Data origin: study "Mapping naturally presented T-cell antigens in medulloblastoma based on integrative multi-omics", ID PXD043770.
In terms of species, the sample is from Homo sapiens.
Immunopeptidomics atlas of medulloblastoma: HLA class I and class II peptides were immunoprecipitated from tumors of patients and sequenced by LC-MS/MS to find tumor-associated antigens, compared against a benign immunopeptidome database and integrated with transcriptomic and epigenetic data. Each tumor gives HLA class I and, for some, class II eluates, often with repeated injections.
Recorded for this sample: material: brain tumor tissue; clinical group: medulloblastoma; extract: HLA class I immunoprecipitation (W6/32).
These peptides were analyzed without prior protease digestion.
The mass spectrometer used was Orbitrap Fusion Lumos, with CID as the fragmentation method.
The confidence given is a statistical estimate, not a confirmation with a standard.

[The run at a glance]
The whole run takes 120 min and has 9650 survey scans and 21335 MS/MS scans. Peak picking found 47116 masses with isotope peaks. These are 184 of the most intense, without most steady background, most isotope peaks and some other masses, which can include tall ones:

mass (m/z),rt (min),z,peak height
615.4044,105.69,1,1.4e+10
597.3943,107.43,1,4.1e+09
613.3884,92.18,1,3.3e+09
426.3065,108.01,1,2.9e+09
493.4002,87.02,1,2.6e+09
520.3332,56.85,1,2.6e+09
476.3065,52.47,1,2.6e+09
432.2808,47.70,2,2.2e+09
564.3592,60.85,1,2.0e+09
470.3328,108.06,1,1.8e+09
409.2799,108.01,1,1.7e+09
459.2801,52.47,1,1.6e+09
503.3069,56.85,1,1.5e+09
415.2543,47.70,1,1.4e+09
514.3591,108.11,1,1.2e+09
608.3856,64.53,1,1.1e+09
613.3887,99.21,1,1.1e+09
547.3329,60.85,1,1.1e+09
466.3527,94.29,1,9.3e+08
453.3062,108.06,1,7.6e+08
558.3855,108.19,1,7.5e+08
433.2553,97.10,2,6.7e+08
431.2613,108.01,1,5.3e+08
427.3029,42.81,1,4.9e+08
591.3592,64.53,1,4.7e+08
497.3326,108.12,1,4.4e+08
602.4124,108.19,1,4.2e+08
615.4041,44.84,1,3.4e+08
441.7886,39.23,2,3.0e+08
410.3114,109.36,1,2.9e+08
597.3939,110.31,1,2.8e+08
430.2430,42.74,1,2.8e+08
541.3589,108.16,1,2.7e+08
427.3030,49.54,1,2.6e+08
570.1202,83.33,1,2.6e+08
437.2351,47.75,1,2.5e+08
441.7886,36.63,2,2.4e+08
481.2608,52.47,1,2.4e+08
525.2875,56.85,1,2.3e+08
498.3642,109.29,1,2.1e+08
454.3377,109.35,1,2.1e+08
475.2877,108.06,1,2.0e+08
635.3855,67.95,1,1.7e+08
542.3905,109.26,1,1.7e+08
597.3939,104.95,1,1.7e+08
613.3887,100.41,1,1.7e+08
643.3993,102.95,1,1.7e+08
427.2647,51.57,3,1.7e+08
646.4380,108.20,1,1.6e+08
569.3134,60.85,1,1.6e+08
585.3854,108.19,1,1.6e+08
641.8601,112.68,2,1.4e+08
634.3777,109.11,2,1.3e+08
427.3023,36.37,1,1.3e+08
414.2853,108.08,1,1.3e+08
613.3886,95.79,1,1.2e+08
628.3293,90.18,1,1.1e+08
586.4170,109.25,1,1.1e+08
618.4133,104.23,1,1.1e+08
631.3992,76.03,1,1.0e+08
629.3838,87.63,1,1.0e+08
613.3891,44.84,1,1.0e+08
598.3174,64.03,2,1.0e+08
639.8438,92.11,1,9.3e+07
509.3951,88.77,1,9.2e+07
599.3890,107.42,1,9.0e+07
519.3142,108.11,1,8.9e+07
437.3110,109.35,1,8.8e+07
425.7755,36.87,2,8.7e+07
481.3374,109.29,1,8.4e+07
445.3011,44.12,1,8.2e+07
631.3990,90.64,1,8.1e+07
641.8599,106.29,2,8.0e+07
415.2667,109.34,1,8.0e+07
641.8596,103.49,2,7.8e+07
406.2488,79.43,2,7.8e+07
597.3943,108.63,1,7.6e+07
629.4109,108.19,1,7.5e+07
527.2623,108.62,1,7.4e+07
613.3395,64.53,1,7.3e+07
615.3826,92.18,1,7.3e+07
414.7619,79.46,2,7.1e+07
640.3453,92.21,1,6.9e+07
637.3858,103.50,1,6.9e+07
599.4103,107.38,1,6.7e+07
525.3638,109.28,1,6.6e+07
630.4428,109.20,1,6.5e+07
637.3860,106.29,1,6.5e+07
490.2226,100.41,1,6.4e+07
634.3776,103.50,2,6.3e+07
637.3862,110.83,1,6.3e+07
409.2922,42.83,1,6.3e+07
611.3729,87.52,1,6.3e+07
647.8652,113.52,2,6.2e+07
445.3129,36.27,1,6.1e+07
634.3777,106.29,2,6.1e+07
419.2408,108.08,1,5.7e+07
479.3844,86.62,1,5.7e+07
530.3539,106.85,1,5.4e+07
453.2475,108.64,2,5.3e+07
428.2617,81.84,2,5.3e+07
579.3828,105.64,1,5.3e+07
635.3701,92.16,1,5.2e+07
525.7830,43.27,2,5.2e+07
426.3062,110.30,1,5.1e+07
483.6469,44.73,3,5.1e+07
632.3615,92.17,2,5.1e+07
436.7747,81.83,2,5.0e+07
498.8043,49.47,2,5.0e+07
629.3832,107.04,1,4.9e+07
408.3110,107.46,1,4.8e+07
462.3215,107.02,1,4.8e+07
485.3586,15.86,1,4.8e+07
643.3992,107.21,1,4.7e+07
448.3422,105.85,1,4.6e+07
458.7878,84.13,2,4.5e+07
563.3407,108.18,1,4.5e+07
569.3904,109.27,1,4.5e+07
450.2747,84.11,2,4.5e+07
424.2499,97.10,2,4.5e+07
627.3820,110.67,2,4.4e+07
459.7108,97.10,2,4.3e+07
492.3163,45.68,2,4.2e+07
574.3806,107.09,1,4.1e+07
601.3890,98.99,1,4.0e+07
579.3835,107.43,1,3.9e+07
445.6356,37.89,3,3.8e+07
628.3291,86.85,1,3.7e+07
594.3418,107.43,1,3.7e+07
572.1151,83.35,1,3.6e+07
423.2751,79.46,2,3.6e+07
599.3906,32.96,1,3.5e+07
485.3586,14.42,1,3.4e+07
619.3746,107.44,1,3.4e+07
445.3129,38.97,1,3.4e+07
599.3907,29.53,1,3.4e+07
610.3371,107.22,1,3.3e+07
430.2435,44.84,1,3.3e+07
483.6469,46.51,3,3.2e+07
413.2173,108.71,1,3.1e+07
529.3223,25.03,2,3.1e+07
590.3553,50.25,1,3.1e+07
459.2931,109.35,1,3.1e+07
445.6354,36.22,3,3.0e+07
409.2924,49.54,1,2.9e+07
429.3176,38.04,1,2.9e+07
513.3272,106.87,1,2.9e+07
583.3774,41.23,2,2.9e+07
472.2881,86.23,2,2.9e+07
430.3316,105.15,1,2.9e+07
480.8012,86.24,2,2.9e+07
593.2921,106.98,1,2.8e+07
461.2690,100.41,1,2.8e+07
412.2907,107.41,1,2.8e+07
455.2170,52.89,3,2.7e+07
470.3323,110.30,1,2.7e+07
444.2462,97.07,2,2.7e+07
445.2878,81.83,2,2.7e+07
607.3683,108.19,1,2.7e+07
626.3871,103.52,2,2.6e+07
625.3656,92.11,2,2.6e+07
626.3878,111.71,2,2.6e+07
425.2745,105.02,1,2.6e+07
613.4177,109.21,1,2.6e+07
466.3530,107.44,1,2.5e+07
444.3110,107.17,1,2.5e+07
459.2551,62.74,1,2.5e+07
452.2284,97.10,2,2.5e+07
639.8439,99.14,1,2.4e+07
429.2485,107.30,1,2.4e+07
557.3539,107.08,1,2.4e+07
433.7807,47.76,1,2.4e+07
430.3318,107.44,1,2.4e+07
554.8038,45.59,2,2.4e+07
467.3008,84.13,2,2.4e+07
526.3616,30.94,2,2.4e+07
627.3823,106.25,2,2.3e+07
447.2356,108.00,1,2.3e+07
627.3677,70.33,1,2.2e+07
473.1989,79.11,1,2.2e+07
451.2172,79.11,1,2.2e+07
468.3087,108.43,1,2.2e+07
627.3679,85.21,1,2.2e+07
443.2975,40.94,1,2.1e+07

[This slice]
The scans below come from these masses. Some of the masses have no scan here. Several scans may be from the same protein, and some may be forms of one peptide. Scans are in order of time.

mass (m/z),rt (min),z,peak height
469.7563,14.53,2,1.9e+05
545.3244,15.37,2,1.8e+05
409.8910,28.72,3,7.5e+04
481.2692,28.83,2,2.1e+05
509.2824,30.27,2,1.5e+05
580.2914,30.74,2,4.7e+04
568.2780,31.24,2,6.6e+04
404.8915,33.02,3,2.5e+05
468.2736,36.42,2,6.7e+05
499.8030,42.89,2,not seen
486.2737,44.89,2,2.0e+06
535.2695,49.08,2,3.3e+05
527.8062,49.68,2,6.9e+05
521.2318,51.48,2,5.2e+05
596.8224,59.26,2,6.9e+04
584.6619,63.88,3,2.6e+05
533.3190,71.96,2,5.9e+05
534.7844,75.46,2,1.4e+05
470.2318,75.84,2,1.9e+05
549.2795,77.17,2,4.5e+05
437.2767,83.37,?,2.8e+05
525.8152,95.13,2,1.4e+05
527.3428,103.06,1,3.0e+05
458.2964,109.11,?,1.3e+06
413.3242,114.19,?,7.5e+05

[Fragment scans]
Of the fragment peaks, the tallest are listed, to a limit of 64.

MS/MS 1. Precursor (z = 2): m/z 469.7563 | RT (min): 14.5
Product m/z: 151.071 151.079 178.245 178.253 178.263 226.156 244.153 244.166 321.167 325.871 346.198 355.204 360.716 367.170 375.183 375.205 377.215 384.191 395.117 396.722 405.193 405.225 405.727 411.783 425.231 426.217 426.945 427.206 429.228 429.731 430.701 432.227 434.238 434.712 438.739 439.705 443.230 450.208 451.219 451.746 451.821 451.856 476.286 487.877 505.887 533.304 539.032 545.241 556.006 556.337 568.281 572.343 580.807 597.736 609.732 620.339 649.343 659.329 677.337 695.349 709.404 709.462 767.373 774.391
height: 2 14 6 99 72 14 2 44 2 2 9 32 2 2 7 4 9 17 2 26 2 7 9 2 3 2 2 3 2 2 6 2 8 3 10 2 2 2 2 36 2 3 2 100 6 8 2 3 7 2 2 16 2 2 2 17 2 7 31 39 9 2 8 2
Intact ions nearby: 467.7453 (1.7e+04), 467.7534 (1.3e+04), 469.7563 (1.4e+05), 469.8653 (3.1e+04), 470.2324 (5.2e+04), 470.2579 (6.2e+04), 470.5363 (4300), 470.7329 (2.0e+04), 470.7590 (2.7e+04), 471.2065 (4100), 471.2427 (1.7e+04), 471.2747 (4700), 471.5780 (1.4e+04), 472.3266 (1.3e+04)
Hits:
- AGTHTNIPK (prob. 0.99)
Assignments: 226.156 y2-H2O, 244.166 y2, 346.198 y6-H2O^2, 355.204 y6^2, 367.170 b4, 396.722 y7-H2O^2, 405.727 y7^2, 425.231 y8-H2O^2, 434.238 y8^2, 450.208 b5-H2O, 572.343 y5, 677.337 b7-H2O, 695.349 b7, 709.404 y6, 774.391 b8-H2O

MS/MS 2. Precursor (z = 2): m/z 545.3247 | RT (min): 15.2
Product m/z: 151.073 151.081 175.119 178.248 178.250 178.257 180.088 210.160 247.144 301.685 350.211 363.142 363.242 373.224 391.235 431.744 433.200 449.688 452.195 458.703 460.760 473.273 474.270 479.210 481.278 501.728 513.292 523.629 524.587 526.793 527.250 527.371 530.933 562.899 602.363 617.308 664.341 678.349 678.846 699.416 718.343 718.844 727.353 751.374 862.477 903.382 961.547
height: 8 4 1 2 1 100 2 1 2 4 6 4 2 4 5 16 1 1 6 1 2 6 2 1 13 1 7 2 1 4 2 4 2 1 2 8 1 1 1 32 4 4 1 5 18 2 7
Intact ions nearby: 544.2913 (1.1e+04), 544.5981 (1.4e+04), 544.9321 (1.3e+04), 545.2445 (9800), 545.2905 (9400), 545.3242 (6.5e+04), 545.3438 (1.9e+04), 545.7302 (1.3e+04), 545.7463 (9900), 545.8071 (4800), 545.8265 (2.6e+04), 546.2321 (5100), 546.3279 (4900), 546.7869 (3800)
Hits:
- KVYPKAVER (prob. 0.99)
Assignments: 175.119 y1, 210.160 b2-H2O, 301.685 y5^2, 350.211 y6^2, 363.242 a3, 373.224 b3-H2O, 391.235 b3, 431.744 y7^2, 474.270 y4, 481.278 y8^2, 602.363 y5, 699.416 y6, 862.477 y7, 961.547 y8

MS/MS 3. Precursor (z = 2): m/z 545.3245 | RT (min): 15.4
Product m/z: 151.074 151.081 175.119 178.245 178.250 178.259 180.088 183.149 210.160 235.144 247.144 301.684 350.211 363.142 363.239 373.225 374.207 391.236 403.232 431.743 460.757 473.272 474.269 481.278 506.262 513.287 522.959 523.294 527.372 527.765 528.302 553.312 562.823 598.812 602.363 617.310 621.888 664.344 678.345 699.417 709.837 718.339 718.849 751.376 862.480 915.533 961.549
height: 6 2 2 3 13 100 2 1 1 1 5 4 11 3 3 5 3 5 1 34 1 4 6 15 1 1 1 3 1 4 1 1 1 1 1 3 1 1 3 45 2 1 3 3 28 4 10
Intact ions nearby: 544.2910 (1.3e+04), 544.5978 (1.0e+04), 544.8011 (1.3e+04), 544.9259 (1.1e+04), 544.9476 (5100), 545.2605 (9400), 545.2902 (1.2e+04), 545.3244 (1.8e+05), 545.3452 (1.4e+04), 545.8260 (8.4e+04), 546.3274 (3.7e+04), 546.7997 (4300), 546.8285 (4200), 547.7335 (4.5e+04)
Same precursor as scan 2 and at about the same time. The peaks in common include that scan's y5, y5^2, y6, y6^2, y7, y7^2, y8 and y8^2.
Hits:
- KVYPKAVER (prob. 0.99)
Assignments: 175.119 y1, 210.160 b2-H2O, 301.684 y5^2, 350.211 y6^2, 363.239 a3, 373.225 b3-H2O, 374.207 b3-NH3, 391.236 b3, 403.232 y3, 431.743 y7^2, 474.269 y4, 481.278 y8^2, 602.363 y5, 699.417 y6, 862.480 y7, 915.533 b8, 961.549 y8

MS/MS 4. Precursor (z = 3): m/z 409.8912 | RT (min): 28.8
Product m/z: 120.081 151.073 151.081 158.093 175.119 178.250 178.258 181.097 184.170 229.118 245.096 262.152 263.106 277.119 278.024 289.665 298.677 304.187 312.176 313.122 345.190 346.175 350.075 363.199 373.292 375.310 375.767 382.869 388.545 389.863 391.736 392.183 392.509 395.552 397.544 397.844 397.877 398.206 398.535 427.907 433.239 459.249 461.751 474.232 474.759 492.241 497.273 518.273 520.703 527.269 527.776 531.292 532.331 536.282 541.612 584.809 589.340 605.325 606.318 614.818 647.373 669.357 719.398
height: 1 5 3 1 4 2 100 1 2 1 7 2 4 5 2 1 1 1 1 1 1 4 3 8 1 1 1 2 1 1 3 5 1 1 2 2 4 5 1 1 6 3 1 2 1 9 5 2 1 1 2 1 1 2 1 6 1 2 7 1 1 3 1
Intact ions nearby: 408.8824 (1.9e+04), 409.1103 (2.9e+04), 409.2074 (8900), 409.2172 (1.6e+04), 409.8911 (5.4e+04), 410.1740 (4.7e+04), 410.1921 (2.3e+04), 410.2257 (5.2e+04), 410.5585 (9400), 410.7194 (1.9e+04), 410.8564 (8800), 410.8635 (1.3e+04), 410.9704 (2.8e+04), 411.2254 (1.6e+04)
Hits:
- RRYFLETSR (prob. 0.99)
Assignments: 120.081 imm. F, 158.093 y1-NH3, 175.119 y1, 262.152 y2, 312.176 b4^2, 345.190 y3-H2O, 346.175 y3-NH3, 363.199 y3, 433.239 b6^2, 459.249 b3-NH3, 474.232 y4-H2O, 474.759 b7-H2O^2, 492.241 y4, 518.273 b8-H2O^2, 527.776 y8-NH3^2, 536.282 y8^2, 605.325 y5, 606.318 b4-NH3, 719.398 b5-NH3

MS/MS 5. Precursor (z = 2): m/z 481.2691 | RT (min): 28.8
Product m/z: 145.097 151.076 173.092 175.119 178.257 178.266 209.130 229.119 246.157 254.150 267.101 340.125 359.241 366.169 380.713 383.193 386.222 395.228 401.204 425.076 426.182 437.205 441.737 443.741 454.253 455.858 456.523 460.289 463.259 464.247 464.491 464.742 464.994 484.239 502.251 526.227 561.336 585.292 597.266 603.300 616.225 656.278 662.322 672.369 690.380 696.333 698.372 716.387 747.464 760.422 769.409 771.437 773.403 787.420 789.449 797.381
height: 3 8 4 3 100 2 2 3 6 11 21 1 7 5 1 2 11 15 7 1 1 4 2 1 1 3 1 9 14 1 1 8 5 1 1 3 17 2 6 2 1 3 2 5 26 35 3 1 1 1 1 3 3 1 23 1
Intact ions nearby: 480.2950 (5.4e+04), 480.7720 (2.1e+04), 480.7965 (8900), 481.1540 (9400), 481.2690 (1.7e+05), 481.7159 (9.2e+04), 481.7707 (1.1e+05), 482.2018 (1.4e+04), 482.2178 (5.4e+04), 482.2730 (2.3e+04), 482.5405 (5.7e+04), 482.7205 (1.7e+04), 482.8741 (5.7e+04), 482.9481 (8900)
Hits:
- ATVETTIAR (prob. 0.99)
Assignments: 145.097 a2, 173.092 b2, 175.119 y1, 229.119 internal VE, 246.157 y2, 254.150 b3-H2O, 359.241 y3, 383.193 b4-H2O, 386.222 y7-H2O^2, 395.228 y7^2, 401.204 b4, 460.289 y4, 484.239 b5-H2O, 502.251 b5, 561.336 y5, 585.292 b6-H2O, 603.300 b6, 672.369 y6-H2O, 690.380 y6, 698.372 b7-H2O, 716.387 b7, 769.409 b8-H2O, 771.437 y7-H2O, 787.420 b8, 789.449 y7

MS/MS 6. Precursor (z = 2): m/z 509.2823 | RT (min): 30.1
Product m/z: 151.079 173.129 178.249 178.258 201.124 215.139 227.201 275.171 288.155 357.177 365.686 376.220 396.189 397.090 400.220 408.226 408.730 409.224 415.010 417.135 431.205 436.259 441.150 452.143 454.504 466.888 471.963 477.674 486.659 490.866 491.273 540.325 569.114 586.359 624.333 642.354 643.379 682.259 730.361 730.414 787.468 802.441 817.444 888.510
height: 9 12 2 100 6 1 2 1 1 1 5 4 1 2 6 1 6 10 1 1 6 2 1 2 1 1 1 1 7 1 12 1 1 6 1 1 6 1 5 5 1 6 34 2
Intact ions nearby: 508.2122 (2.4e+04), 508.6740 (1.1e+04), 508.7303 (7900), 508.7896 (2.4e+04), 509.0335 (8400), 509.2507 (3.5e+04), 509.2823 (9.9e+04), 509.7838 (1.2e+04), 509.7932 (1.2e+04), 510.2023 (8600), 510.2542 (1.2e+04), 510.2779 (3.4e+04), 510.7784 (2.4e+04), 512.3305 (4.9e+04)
Hits:
- SLSSGPLTQK (prob. 0.99)
Assignments: 173.129 a2, 201.124 b2, 275.171 y2, 288.155 b3, 357.177 b4-H2O, 376.220 y3, 400.220 y8-H2O^2, 409.224 y8^2, 586.359 y5, 624.333 b7-H2O, 642.354 b7, 643.379 y6, 730.414 y7, 817.444 y8

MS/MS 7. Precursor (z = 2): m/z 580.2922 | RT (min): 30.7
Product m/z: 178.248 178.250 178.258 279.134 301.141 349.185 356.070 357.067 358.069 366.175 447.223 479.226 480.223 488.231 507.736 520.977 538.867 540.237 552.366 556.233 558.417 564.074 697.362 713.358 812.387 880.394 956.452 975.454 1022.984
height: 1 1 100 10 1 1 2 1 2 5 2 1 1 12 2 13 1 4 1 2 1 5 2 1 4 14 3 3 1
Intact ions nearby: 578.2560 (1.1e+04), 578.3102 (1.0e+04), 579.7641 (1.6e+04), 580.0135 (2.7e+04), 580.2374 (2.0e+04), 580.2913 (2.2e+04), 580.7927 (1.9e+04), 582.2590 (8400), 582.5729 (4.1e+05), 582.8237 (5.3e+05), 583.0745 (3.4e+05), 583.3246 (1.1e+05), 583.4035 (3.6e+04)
Hits:
- AIYDHINEGK (prob. 0.90)
Assignments: 349.185 y6^2, 447.223 y4, 479.226 y8-H2O^2, 488.231 y8^2, 697.362 y6, 713.358 b6, 812.387 y7, 956.452 b8, 975.454 y8

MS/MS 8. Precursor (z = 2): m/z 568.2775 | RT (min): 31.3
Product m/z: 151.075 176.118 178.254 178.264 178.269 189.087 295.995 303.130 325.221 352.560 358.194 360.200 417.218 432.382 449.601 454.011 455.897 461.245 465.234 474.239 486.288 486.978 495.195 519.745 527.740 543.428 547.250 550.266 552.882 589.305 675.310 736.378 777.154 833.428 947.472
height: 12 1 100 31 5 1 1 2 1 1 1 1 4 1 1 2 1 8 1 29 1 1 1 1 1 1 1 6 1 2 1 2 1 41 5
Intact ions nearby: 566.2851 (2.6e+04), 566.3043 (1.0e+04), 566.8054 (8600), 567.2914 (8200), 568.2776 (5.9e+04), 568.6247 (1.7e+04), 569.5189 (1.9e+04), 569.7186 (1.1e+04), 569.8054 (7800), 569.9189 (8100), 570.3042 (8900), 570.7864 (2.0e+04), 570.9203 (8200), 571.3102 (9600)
Hits:
- STNPFQTNAR (prob. 0.99)
Assignments: 189.087 b2, 303.130 b3, 360.200 y3, 417.218 y7^2, 461.245 y4, 465.234 y8-H2O^2, 474.239 y8^2, 547.250 b5, 589.305 y5, 675.310 b6, 736.378 y6, 833.428 y7, 947.472 y8

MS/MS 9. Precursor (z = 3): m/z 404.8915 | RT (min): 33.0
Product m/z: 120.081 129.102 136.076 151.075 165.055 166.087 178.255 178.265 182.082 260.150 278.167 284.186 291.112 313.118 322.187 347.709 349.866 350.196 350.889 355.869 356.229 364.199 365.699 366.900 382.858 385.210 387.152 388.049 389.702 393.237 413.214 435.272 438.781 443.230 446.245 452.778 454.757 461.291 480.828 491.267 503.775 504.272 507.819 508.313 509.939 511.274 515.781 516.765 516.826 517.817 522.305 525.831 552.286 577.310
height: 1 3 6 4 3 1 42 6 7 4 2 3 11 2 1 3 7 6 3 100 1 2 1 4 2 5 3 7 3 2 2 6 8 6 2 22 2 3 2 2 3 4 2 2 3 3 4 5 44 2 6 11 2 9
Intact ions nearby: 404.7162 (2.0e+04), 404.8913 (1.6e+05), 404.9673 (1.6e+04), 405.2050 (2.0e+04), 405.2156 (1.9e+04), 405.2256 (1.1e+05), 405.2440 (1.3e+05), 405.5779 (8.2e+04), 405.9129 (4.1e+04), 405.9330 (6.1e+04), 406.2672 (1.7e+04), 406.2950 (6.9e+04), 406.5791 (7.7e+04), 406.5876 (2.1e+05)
Hits:
- RRTNYSLRF (prob. 0.90)
Assignments: 120.081 imm. F, 136.076 imm. Y, 166.087 y1, 322.187 y2, 389.702 b6^2, 435.272 y3, 446.245 b7^2, 511.274 b4-NH3, 515.781 b8-NH3^2, 522.305 y4

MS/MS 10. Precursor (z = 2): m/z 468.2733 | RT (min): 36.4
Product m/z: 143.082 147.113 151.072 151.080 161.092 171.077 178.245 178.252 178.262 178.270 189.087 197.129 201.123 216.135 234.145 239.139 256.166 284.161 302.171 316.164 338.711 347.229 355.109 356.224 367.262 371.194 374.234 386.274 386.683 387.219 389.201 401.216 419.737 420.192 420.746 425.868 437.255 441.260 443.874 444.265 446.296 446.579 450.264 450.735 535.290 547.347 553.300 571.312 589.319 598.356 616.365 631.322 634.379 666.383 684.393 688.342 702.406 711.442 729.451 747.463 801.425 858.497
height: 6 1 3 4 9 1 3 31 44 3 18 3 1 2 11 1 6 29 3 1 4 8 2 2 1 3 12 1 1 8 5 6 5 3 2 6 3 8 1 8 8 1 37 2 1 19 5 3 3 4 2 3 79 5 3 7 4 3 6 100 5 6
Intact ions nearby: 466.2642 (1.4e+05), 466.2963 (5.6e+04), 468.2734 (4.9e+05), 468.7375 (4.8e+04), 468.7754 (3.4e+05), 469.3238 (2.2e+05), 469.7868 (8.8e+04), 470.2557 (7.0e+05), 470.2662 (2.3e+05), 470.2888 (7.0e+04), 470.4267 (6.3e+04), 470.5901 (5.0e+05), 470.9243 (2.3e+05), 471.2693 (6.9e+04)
Hits:
- ISTSISLSK (prob. 0.98)
Assignments: 147.113 y1, 201.123 b2, 216.135 y2-H2O, 234.145 y2, 284.161 b3-H2O, 302.171 b3, 347.229 y3, 371.194 b4-H2O, 389.201 b4, 547.347 y5, 571.312 b6-H2O, 589.319 b6, 616.365 y6-H2O, 634.379 y6, 684.393 b7-H2O, 702.406 b7

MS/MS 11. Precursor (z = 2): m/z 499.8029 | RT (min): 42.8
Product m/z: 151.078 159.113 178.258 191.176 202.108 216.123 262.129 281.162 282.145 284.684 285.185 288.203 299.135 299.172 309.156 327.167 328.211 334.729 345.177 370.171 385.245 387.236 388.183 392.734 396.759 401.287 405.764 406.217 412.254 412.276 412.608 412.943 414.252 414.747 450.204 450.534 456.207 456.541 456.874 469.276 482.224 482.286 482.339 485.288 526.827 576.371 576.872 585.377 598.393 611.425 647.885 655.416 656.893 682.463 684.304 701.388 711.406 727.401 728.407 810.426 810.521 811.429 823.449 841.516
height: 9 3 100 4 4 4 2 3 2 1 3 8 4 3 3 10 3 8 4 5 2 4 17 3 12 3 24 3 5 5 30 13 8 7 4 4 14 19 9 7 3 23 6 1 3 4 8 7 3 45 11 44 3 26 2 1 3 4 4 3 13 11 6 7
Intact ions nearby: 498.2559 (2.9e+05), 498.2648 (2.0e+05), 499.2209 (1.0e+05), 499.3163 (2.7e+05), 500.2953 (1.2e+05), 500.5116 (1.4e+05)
Hits:
- STQAPLIIR (prob. 0.99)
Assignments: 288.203 y2, 299.135 b3-H2O, 370.171 b4-H2O, 388.183 b4, 401.287 y3, 405.764 y7^2, 611.425 y5, 682.463 y6, 711.406 b7, 810.521 y7

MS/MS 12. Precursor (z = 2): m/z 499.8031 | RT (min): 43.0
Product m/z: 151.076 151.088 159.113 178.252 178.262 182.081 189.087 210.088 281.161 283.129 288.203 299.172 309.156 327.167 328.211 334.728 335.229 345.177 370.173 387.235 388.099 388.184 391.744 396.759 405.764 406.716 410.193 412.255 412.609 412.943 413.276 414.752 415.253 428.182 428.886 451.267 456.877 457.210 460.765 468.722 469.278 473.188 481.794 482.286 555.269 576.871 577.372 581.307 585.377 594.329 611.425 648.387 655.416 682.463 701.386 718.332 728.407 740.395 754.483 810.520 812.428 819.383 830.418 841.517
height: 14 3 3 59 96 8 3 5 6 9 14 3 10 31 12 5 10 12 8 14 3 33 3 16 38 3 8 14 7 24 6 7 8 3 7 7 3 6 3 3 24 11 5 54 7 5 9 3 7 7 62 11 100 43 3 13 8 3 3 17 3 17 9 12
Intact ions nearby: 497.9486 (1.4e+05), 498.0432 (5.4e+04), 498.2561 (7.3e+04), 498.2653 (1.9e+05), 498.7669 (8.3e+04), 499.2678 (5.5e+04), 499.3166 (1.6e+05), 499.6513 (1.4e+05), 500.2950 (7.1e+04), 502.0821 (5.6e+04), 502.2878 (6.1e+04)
The same precursor as scan 11 and at about the same time. Shared peaks include that scan's b4, y2, y5, y6, y7 and y7^2.
Hits:
- STQAPLIIR (prob. 0.99)
Assignments: 189.087 b2, 288.203 y2, 370.173 b4-H2O, 388.184 b4, 405.764 y7^2, 611.425 y5, 682.463 y6, 810.520 y7

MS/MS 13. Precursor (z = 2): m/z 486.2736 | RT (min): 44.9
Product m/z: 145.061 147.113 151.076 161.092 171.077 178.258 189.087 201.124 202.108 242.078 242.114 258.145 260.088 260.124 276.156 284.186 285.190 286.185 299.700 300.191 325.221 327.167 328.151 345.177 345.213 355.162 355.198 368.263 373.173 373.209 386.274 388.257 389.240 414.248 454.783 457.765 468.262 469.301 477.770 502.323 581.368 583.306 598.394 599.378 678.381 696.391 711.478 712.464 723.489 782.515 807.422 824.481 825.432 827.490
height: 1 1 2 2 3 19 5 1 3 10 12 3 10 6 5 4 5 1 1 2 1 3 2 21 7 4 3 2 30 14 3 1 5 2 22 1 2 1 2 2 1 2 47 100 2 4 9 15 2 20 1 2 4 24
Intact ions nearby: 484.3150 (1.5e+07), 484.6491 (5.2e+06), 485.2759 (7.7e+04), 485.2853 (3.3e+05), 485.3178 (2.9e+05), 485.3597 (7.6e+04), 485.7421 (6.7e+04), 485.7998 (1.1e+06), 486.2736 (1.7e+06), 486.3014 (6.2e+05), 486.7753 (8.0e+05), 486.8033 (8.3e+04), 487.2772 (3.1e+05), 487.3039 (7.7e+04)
Hits:
- GSDLPIIEK (prob. 0.99)
Assignments: 145.061 b2, 147.113 y1, 242.078 b3-H2O, 258.145 y2-H2O, 260.088 b3, 276.156 y2, 300.191 y5^2, 345.177 a4, 355.162 b4-H2O, 373.173 b4, 389.240 y3, 414.248 y7^2, 457.765 y8^2, 502.323 y4, 581.368 y5-H2O, 583.306 b6, 599.378 y5, 678.381 b7-H2O, 696.391 b7, 712.464 y6, 807.422 b8-H2O, 825.432 b8, 827.490 y7

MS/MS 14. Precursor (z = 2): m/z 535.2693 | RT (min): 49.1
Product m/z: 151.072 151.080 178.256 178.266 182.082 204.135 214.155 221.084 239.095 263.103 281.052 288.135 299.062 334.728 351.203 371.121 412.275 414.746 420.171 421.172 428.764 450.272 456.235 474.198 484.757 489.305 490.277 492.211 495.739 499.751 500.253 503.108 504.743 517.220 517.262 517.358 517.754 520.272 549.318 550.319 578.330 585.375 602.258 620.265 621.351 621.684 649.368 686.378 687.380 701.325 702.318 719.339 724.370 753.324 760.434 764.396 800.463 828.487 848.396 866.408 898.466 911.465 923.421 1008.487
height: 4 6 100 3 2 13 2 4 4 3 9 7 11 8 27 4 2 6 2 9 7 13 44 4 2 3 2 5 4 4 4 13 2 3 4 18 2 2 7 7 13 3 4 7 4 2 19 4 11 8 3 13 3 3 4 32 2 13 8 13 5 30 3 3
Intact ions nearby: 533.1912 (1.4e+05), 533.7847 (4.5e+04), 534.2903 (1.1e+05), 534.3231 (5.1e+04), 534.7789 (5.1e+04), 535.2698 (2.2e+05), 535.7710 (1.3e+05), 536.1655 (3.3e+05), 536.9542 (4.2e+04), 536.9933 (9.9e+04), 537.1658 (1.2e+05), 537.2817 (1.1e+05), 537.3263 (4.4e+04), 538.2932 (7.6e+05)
Hits:
- ASFDAQVFGK (prob. 0.99)
Assignments: 204.135 y2, 263.103 internal FD, 288.135 b3-H2O, 351.203 y3, 421.172 b4, 450.272 y4, 456.235 y8^2, 474.198 b5-H2O, 492.211 b5, 499.751 y9^2, 500.253 y9^2 isotope, 578.330 y5, 602.258 b6-H2O, 620.265 b6, 649.368 y6, 701.325 b7-H2O, 719.339 b7, 764.396 y7, 848.396 b8-H2O, 866.408 b8, 911.465 y8, 923.421 b9

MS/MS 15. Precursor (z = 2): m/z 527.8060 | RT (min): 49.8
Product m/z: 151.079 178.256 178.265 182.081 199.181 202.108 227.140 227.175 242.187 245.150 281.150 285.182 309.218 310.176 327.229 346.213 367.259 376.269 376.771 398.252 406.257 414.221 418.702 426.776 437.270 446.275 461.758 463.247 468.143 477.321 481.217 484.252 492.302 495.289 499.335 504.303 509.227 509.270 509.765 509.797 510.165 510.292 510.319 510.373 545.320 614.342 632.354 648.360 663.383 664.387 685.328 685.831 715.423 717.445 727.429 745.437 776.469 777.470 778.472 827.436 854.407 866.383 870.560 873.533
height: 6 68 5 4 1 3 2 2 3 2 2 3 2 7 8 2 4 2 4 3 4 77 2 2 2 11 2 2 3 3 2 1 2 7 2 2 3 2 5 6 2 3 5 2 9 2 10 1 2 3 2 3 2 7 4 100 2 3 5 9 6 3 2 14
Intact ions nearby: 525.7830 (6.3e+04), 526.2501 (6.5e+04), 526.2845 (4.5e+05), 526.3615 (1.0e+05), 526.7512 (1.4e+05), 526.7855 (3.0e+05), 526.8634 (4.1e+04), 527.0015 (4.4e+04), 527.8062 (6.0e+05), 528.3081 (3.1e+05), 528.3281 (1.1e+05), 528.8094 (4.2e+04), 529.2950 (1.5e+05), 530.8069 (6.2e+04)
Hits:
- GRIAFSLKY (prob. 0.99)
Assignments: 182.081 y1, 310.176 y2, 398.252 b4, 437.270 b8^2, 510.292 y4, 545.320 b5, 614.342 b6-H2O, 632.354 b6, 717.445 a7, 727.429 b7-H2O, 745.437 b7, 873.533 b8

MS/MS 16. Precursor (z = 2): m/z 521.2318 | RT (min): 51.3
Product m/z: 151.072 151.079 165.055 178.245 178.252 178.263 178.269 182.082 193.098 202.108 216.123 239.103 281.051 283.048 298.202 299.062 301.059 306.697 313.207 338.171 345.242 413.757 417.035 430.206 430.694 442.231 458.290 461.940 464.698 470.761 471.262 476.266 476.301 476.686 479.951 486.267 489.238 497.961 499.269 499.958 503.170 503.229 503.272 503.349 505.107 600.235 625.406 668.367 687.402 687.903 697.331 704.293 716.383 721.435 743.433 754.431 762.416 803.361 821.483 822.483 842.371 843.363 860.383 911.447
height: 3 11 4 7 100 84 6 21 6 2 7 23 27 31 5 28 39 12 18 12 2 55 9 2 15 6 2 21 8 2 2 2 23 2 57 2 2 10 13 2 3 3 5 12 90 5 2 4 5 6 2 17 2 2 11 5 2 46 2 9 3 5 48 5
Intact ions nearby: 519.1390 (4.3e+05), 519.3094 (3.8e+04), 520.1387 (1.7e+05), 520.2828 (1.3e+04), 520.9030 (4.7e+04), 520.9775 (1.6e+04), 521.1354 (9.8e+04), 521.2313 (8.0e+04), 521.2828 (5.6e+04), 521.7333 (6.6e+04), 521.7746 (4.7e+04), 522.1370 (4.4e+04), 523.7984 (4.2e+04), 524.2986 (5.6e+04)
Hits:
- QAIEDM[Oxidation]VGY (prob. 0.99)
Assignments: 182.082 y1, 239.103 y2, 338.171 y3, 442.231 b4, 600.235 y5, 704.293 b6, 803.361 b7, 843.363 b8-NH3, 860.383 b8

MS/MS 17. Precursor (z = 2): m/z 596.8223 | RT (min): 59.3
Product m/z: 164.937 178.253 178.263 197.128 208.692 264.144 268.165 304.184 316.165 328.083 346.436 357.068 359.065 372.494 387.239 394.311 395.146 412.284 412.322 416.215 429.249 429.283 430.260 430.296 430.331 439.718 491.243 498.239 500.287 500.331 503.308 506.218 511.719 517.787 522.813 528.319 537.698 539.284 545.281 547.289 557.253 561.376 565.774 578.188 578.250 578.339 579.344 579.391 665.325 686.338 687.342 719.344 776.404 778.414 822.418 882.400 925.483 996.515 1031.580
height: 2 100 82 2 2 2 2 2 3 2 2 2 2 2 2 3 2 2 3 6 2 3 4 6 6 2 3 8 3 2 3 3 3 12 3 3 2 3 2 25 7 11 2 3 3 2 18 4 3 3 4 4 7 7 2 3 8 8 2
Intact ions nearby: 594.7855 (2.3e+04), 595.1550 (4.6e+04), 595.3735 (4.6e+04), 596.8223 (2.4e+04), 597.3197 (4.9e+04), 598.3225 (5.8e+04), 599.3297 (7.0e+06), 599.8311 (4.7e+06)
Hits:
- VPAFLKNQEF (prob. 0.90)
Assignments: 197.128 b2, 268.165 b3, 528.319 b5, 547.289 y9^2, 665.325 y5, 778.414 y6, 925.483 y7, 996.515 y8

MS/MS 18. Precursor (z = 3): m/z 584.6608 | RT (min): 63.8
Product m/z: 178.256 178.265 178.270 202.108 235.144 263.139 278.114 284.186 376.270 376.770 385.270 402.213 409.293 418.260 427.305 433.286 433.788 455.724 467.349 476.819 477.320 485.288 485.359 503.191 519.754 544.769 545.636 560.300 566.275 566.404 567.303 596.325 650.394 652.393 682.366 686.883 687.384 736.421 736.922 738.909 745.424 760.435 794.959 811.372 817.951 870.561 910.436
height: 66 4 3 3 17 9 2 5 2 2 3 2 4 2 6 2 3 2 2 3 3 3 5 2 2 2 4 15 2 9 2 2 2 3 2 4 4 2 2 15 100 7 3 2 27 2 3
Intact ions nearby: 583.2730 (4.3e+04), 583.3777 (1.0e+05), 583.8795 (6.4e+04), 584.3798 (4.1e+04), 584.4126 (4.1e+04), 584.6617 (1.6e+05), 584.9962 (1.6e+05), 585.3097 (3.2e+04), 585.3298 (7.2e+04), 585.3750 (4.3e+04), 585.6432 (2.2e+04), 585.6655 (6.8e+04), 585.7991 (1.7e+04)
Hits:
- YVGEIIGKRGIIGYDV (prob. 0.90)
Assignments: 235.144 a2, 263.139 b2, 650.394 b12^2, 652.393 y12^2, 736.421 y14-H2O^2, 736.922 y14-H2O^2 isotope, 745.424 y14^2, 760.435 b14^2, 794.959 y15^2, 817.951 b15^2

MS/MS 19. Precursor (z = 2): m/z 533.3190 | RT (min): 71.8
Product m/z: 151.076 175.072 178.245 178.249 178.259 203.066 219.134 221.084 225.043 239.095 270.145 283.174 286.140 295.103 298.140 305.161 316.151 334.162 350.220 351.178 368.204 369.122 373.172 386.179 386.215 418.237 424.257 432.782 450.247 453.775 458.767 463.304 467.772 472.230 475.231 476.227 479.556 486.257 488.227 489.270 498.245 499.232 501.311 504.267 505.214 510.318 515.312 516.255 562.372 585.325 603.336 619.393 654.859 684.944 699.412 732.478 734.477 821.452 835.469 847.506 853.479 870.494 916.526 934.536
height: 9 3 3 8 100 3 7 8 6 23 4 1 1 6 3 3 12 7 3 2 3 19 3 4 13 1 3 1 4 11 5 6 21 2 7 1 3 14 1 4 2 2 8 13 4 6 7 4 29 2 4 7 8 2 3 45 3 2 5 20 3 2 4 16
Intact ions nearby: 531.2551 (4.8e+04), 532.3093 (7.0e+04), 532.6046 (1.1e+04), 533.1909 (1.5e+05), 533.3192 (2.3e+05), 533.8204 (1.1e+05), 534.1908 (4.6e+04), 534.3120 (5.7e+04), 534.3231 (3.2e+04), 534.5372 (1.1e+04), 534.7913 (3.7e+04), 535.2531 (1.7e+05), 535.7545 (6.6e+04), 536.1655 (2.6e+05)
Hits:
- VLHLVGLDSL (prob. 0.99)
Assignments: 175.072 internal DS-CO, 203.066 internal DS, 219.134 y2, 286.140 internal GLD, 316.151 y3-H2O, 334.162 y3, 350.220 b3, 373.172 internal GLDS, 418.237 y8-H2O^2, 424.257 b8^2, 458.767 b9-H2O^2, 463.304 b4, 467.772 b9^2, 486.257 y5-H2O, 504.267 y5, 562.372 b5, 585.325 y6-H2O, 603.336 y6, 619.393 b6, 732.478 b7, 835.469 y8-H2O, 847.506 b8, 853.479 y8, 916.526 b9-H2O, 934.536 b9

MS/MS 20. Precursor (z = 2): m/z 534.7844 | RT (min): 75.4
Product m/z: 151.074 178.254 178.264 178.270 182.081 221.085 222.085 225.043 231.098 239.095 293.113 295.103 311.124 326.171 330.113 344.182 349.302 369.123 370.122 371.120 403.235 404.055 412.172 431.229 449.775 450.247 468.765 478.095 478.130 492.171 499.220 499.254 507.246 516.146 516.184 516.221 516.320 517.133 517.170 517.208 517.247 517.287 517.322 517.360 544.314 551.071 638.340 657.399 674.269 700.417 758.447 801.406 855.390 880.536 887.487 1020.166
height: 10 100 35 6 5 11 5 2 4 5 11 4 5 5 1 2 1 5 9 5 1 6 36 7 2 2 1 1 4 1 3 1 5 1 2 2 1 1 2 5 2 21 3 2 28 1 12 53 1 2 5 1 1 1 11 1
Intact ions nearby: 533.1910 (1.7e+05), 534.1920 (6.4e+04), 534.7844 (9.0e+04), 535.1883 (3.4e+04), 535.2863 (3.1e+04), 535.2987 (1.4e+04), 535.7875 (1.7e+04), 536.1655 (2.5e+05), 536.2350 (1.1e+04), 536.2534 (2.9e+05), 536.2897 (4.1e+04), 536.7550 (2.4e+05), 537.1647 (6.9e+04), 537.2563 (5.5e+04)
Hits:
- GPIYIITEY (prob. 0.99)
Assignments: 182.081 y1, 293.113 y2-H2O, 311.124 y2, 326.171 internal ITE-H2O, 344.182 internal ITE, 403.235 a4, 412.172 y3, 431.229 b4, 507.246 y4-H2O, 516.320 a5, 544.314 b5, 638.340 y5, 657.399 b6, 758.447 b7, 801.406 y6, 887.487 b8

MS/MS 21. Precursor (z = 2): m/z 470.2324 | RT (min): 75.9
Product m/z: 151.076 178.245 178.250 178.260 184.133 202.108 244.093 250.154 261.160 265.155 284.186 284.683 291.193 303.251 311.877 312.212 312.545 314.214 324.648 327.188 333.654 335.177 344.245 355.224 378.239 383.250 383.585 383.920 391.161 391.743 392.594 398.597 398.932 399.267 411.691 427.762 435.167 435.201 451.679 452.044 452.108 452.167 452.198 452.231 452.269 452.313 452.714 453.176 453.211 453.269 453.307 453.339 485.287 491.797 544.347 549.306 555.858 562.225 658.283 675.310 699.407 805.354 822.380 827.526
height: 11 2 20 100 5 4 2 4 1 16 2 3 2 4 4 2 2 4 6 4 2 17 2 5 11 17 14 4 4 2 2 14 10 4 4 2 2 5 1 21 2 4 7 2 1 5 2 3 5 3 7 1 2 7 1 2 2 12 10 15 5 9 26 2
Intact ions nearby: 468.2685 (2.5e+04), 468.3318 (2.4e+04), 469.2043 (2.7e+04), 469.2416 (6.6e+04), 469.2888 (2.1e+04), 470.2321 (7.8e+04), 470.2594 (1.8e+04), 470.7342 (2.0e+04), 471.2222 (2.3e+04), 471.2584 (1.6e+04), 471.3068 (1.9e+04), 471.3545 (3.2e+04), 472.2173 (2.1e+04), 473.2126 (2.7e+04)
Hits:
- AGDFGNIFV (prob. 0.90)
Assignments: 244.093 b3, 265.155 y2, 378.239 y3, 391.161 b4, 549.306 y5, 562.225 b6, 658.283 b7-NH3, 675.310 b7, 805.354 b8-NH3, 822.380 b8

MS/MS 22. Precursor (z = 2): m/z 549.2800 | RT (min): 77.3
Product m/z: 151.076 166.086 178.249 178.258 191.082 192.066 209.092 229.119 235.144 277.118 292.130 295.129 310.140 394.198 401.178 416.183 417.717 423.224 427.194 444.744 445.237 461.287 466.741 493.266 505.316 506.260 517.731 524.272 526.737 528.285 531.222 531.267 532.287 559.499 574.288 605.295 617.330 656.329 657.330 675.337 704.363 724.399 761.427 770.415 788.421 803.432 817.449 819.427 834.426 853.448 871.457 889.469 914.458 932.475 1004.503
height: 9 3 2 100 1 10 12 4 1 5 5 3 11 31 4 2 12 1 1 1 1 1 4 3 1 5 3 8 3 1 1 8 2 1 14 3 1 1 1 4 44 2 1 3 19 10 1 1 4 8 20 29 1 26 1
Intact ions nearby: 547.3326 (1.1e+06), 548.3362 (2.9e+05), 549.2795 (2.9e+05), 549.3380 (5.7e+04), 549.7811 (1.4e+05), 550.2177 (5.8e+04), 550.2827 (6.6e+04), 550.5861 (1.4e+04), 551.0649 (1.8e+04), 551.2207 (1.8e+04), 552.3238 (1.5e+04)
Hits:
- EAIQYVVEF (prob. 0.99)
Assignments: 166.086 y1, 277.118 y2-H2O, 295.129 y2, 394.198 y3, 493.266 y4, 605.295 b5, 656.329 y5, 704.363 b6, 803.432 b7, 914.458 b8-H2O, 932.475 b8

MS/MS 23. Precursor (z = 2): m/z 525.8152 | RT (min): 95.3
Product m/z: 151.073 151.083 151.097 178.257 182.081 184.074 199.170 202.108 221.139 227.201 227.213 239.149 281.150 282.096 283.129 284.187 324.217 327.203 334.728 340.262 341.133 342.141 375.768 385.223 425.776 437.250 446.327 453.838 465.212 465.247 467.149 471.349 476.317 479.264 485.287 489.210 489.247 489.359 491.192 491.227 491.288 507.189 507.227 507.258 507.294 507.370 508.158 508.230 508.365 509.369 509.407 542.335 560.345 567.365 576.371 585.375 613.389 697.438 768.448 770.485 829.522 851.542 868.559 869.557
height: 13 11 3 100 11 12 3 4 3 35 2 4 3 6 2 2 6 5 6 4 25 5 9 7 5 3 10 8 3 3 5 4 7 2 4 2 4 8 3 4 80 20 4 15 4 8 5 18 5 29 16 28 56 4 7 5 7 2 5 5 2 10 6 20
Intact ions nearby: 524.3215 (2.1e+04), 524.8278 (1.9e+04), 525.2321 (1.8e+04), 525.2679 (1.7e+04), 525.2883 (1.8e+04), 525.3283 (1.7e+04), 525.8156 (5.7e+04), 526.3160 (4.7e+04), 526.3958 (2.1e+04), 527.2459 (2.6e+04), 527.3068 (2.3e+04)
Hits:
- LIFSVPIVY (prob. 0.90)
Assignments: 182.081 y1, 281.150 y2, 491.288 y4, 542.335 b5-H2O, 560.345 b5, 770.485 b7, 851.542 b8-H2O, 869.557 b8

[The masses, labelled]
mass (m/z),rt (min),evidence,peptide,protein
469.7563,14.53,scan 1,AGTHTNIPK,DPEP1
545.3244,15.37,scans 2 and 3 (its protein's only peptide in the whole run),KVYPKAVER,MAST4 (rests on one peptide)
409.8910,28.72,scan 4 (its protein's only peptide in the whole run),RRYFLETSR,ABCC4 (rests on one peptide)
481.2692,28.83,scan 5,ATVETTIAR,LIMCH1
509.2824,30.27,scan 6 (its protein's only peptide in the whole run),SLSSGPLTQK,BAALC (rests on one peptide)
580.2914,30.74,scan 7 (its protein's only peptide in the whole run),AIYDHINEGK,UQCR10 (rests on one peptide)
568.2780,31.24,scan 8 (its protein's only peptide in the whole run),STNPFQTNAR,AGFG1 (rests on one peptide)
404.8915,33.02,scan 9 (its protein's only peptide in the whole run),RRTNYSLRF,CRACD (rests on one peptide)
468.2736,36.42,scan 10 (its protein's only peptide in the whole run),ISTSISLSK,ITIH6 (rests on one peptide)
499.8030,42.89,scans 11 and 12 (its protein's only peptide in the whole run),STQAPLIIR,NAMPT (rests on one peptide)
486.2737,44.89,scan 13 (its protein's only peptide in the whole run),GSDLPIIEK,INPP5F (rests on one peptide)
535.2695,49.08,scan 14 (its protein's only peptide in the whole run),ASFDAQVFGK,ST18 (or a close relative) (rests on one peptide)
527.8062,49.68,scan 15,GRIAFSLKY,SYTL4
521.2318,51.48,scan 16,QAIEDM[Oxidation]VGY,PSMD1
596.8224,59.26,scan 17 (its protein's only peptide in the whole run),VPAFLKNQEF,NES (rests on one peptide)
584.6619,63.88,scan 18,YVGEIIGKRGIIGYDV,ATP5MG
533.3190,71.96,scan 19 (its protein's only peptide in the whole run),VLHLVGLDSL,MIR9-1HG (rests on one peptide)
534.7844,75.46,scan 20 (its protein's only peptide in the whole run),GPIYIITEY,PDGFRB (or a close relative) (rests on one peptide)
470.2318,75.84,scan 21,AGDFGNIFV,SYTL4
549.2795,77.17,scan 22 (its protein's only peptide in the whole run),EAIQYVVEF,RORA (or a close relative) (rests on one peptide)
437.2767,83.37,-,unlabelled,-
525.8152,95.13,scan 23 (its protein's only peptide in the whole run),LIFSVPIVY,RTN3 (rests on one peptide)
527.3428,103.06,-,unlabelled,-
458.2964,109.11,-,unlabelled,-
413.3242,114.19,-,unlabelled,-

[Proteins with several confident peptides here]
- Scans 15 and 21: 2 peptides of Synaptotagmin-like protein 4 (SYTL4, Q96C24). These scans cover residues 348-356 and 358-366 of its 671 residues.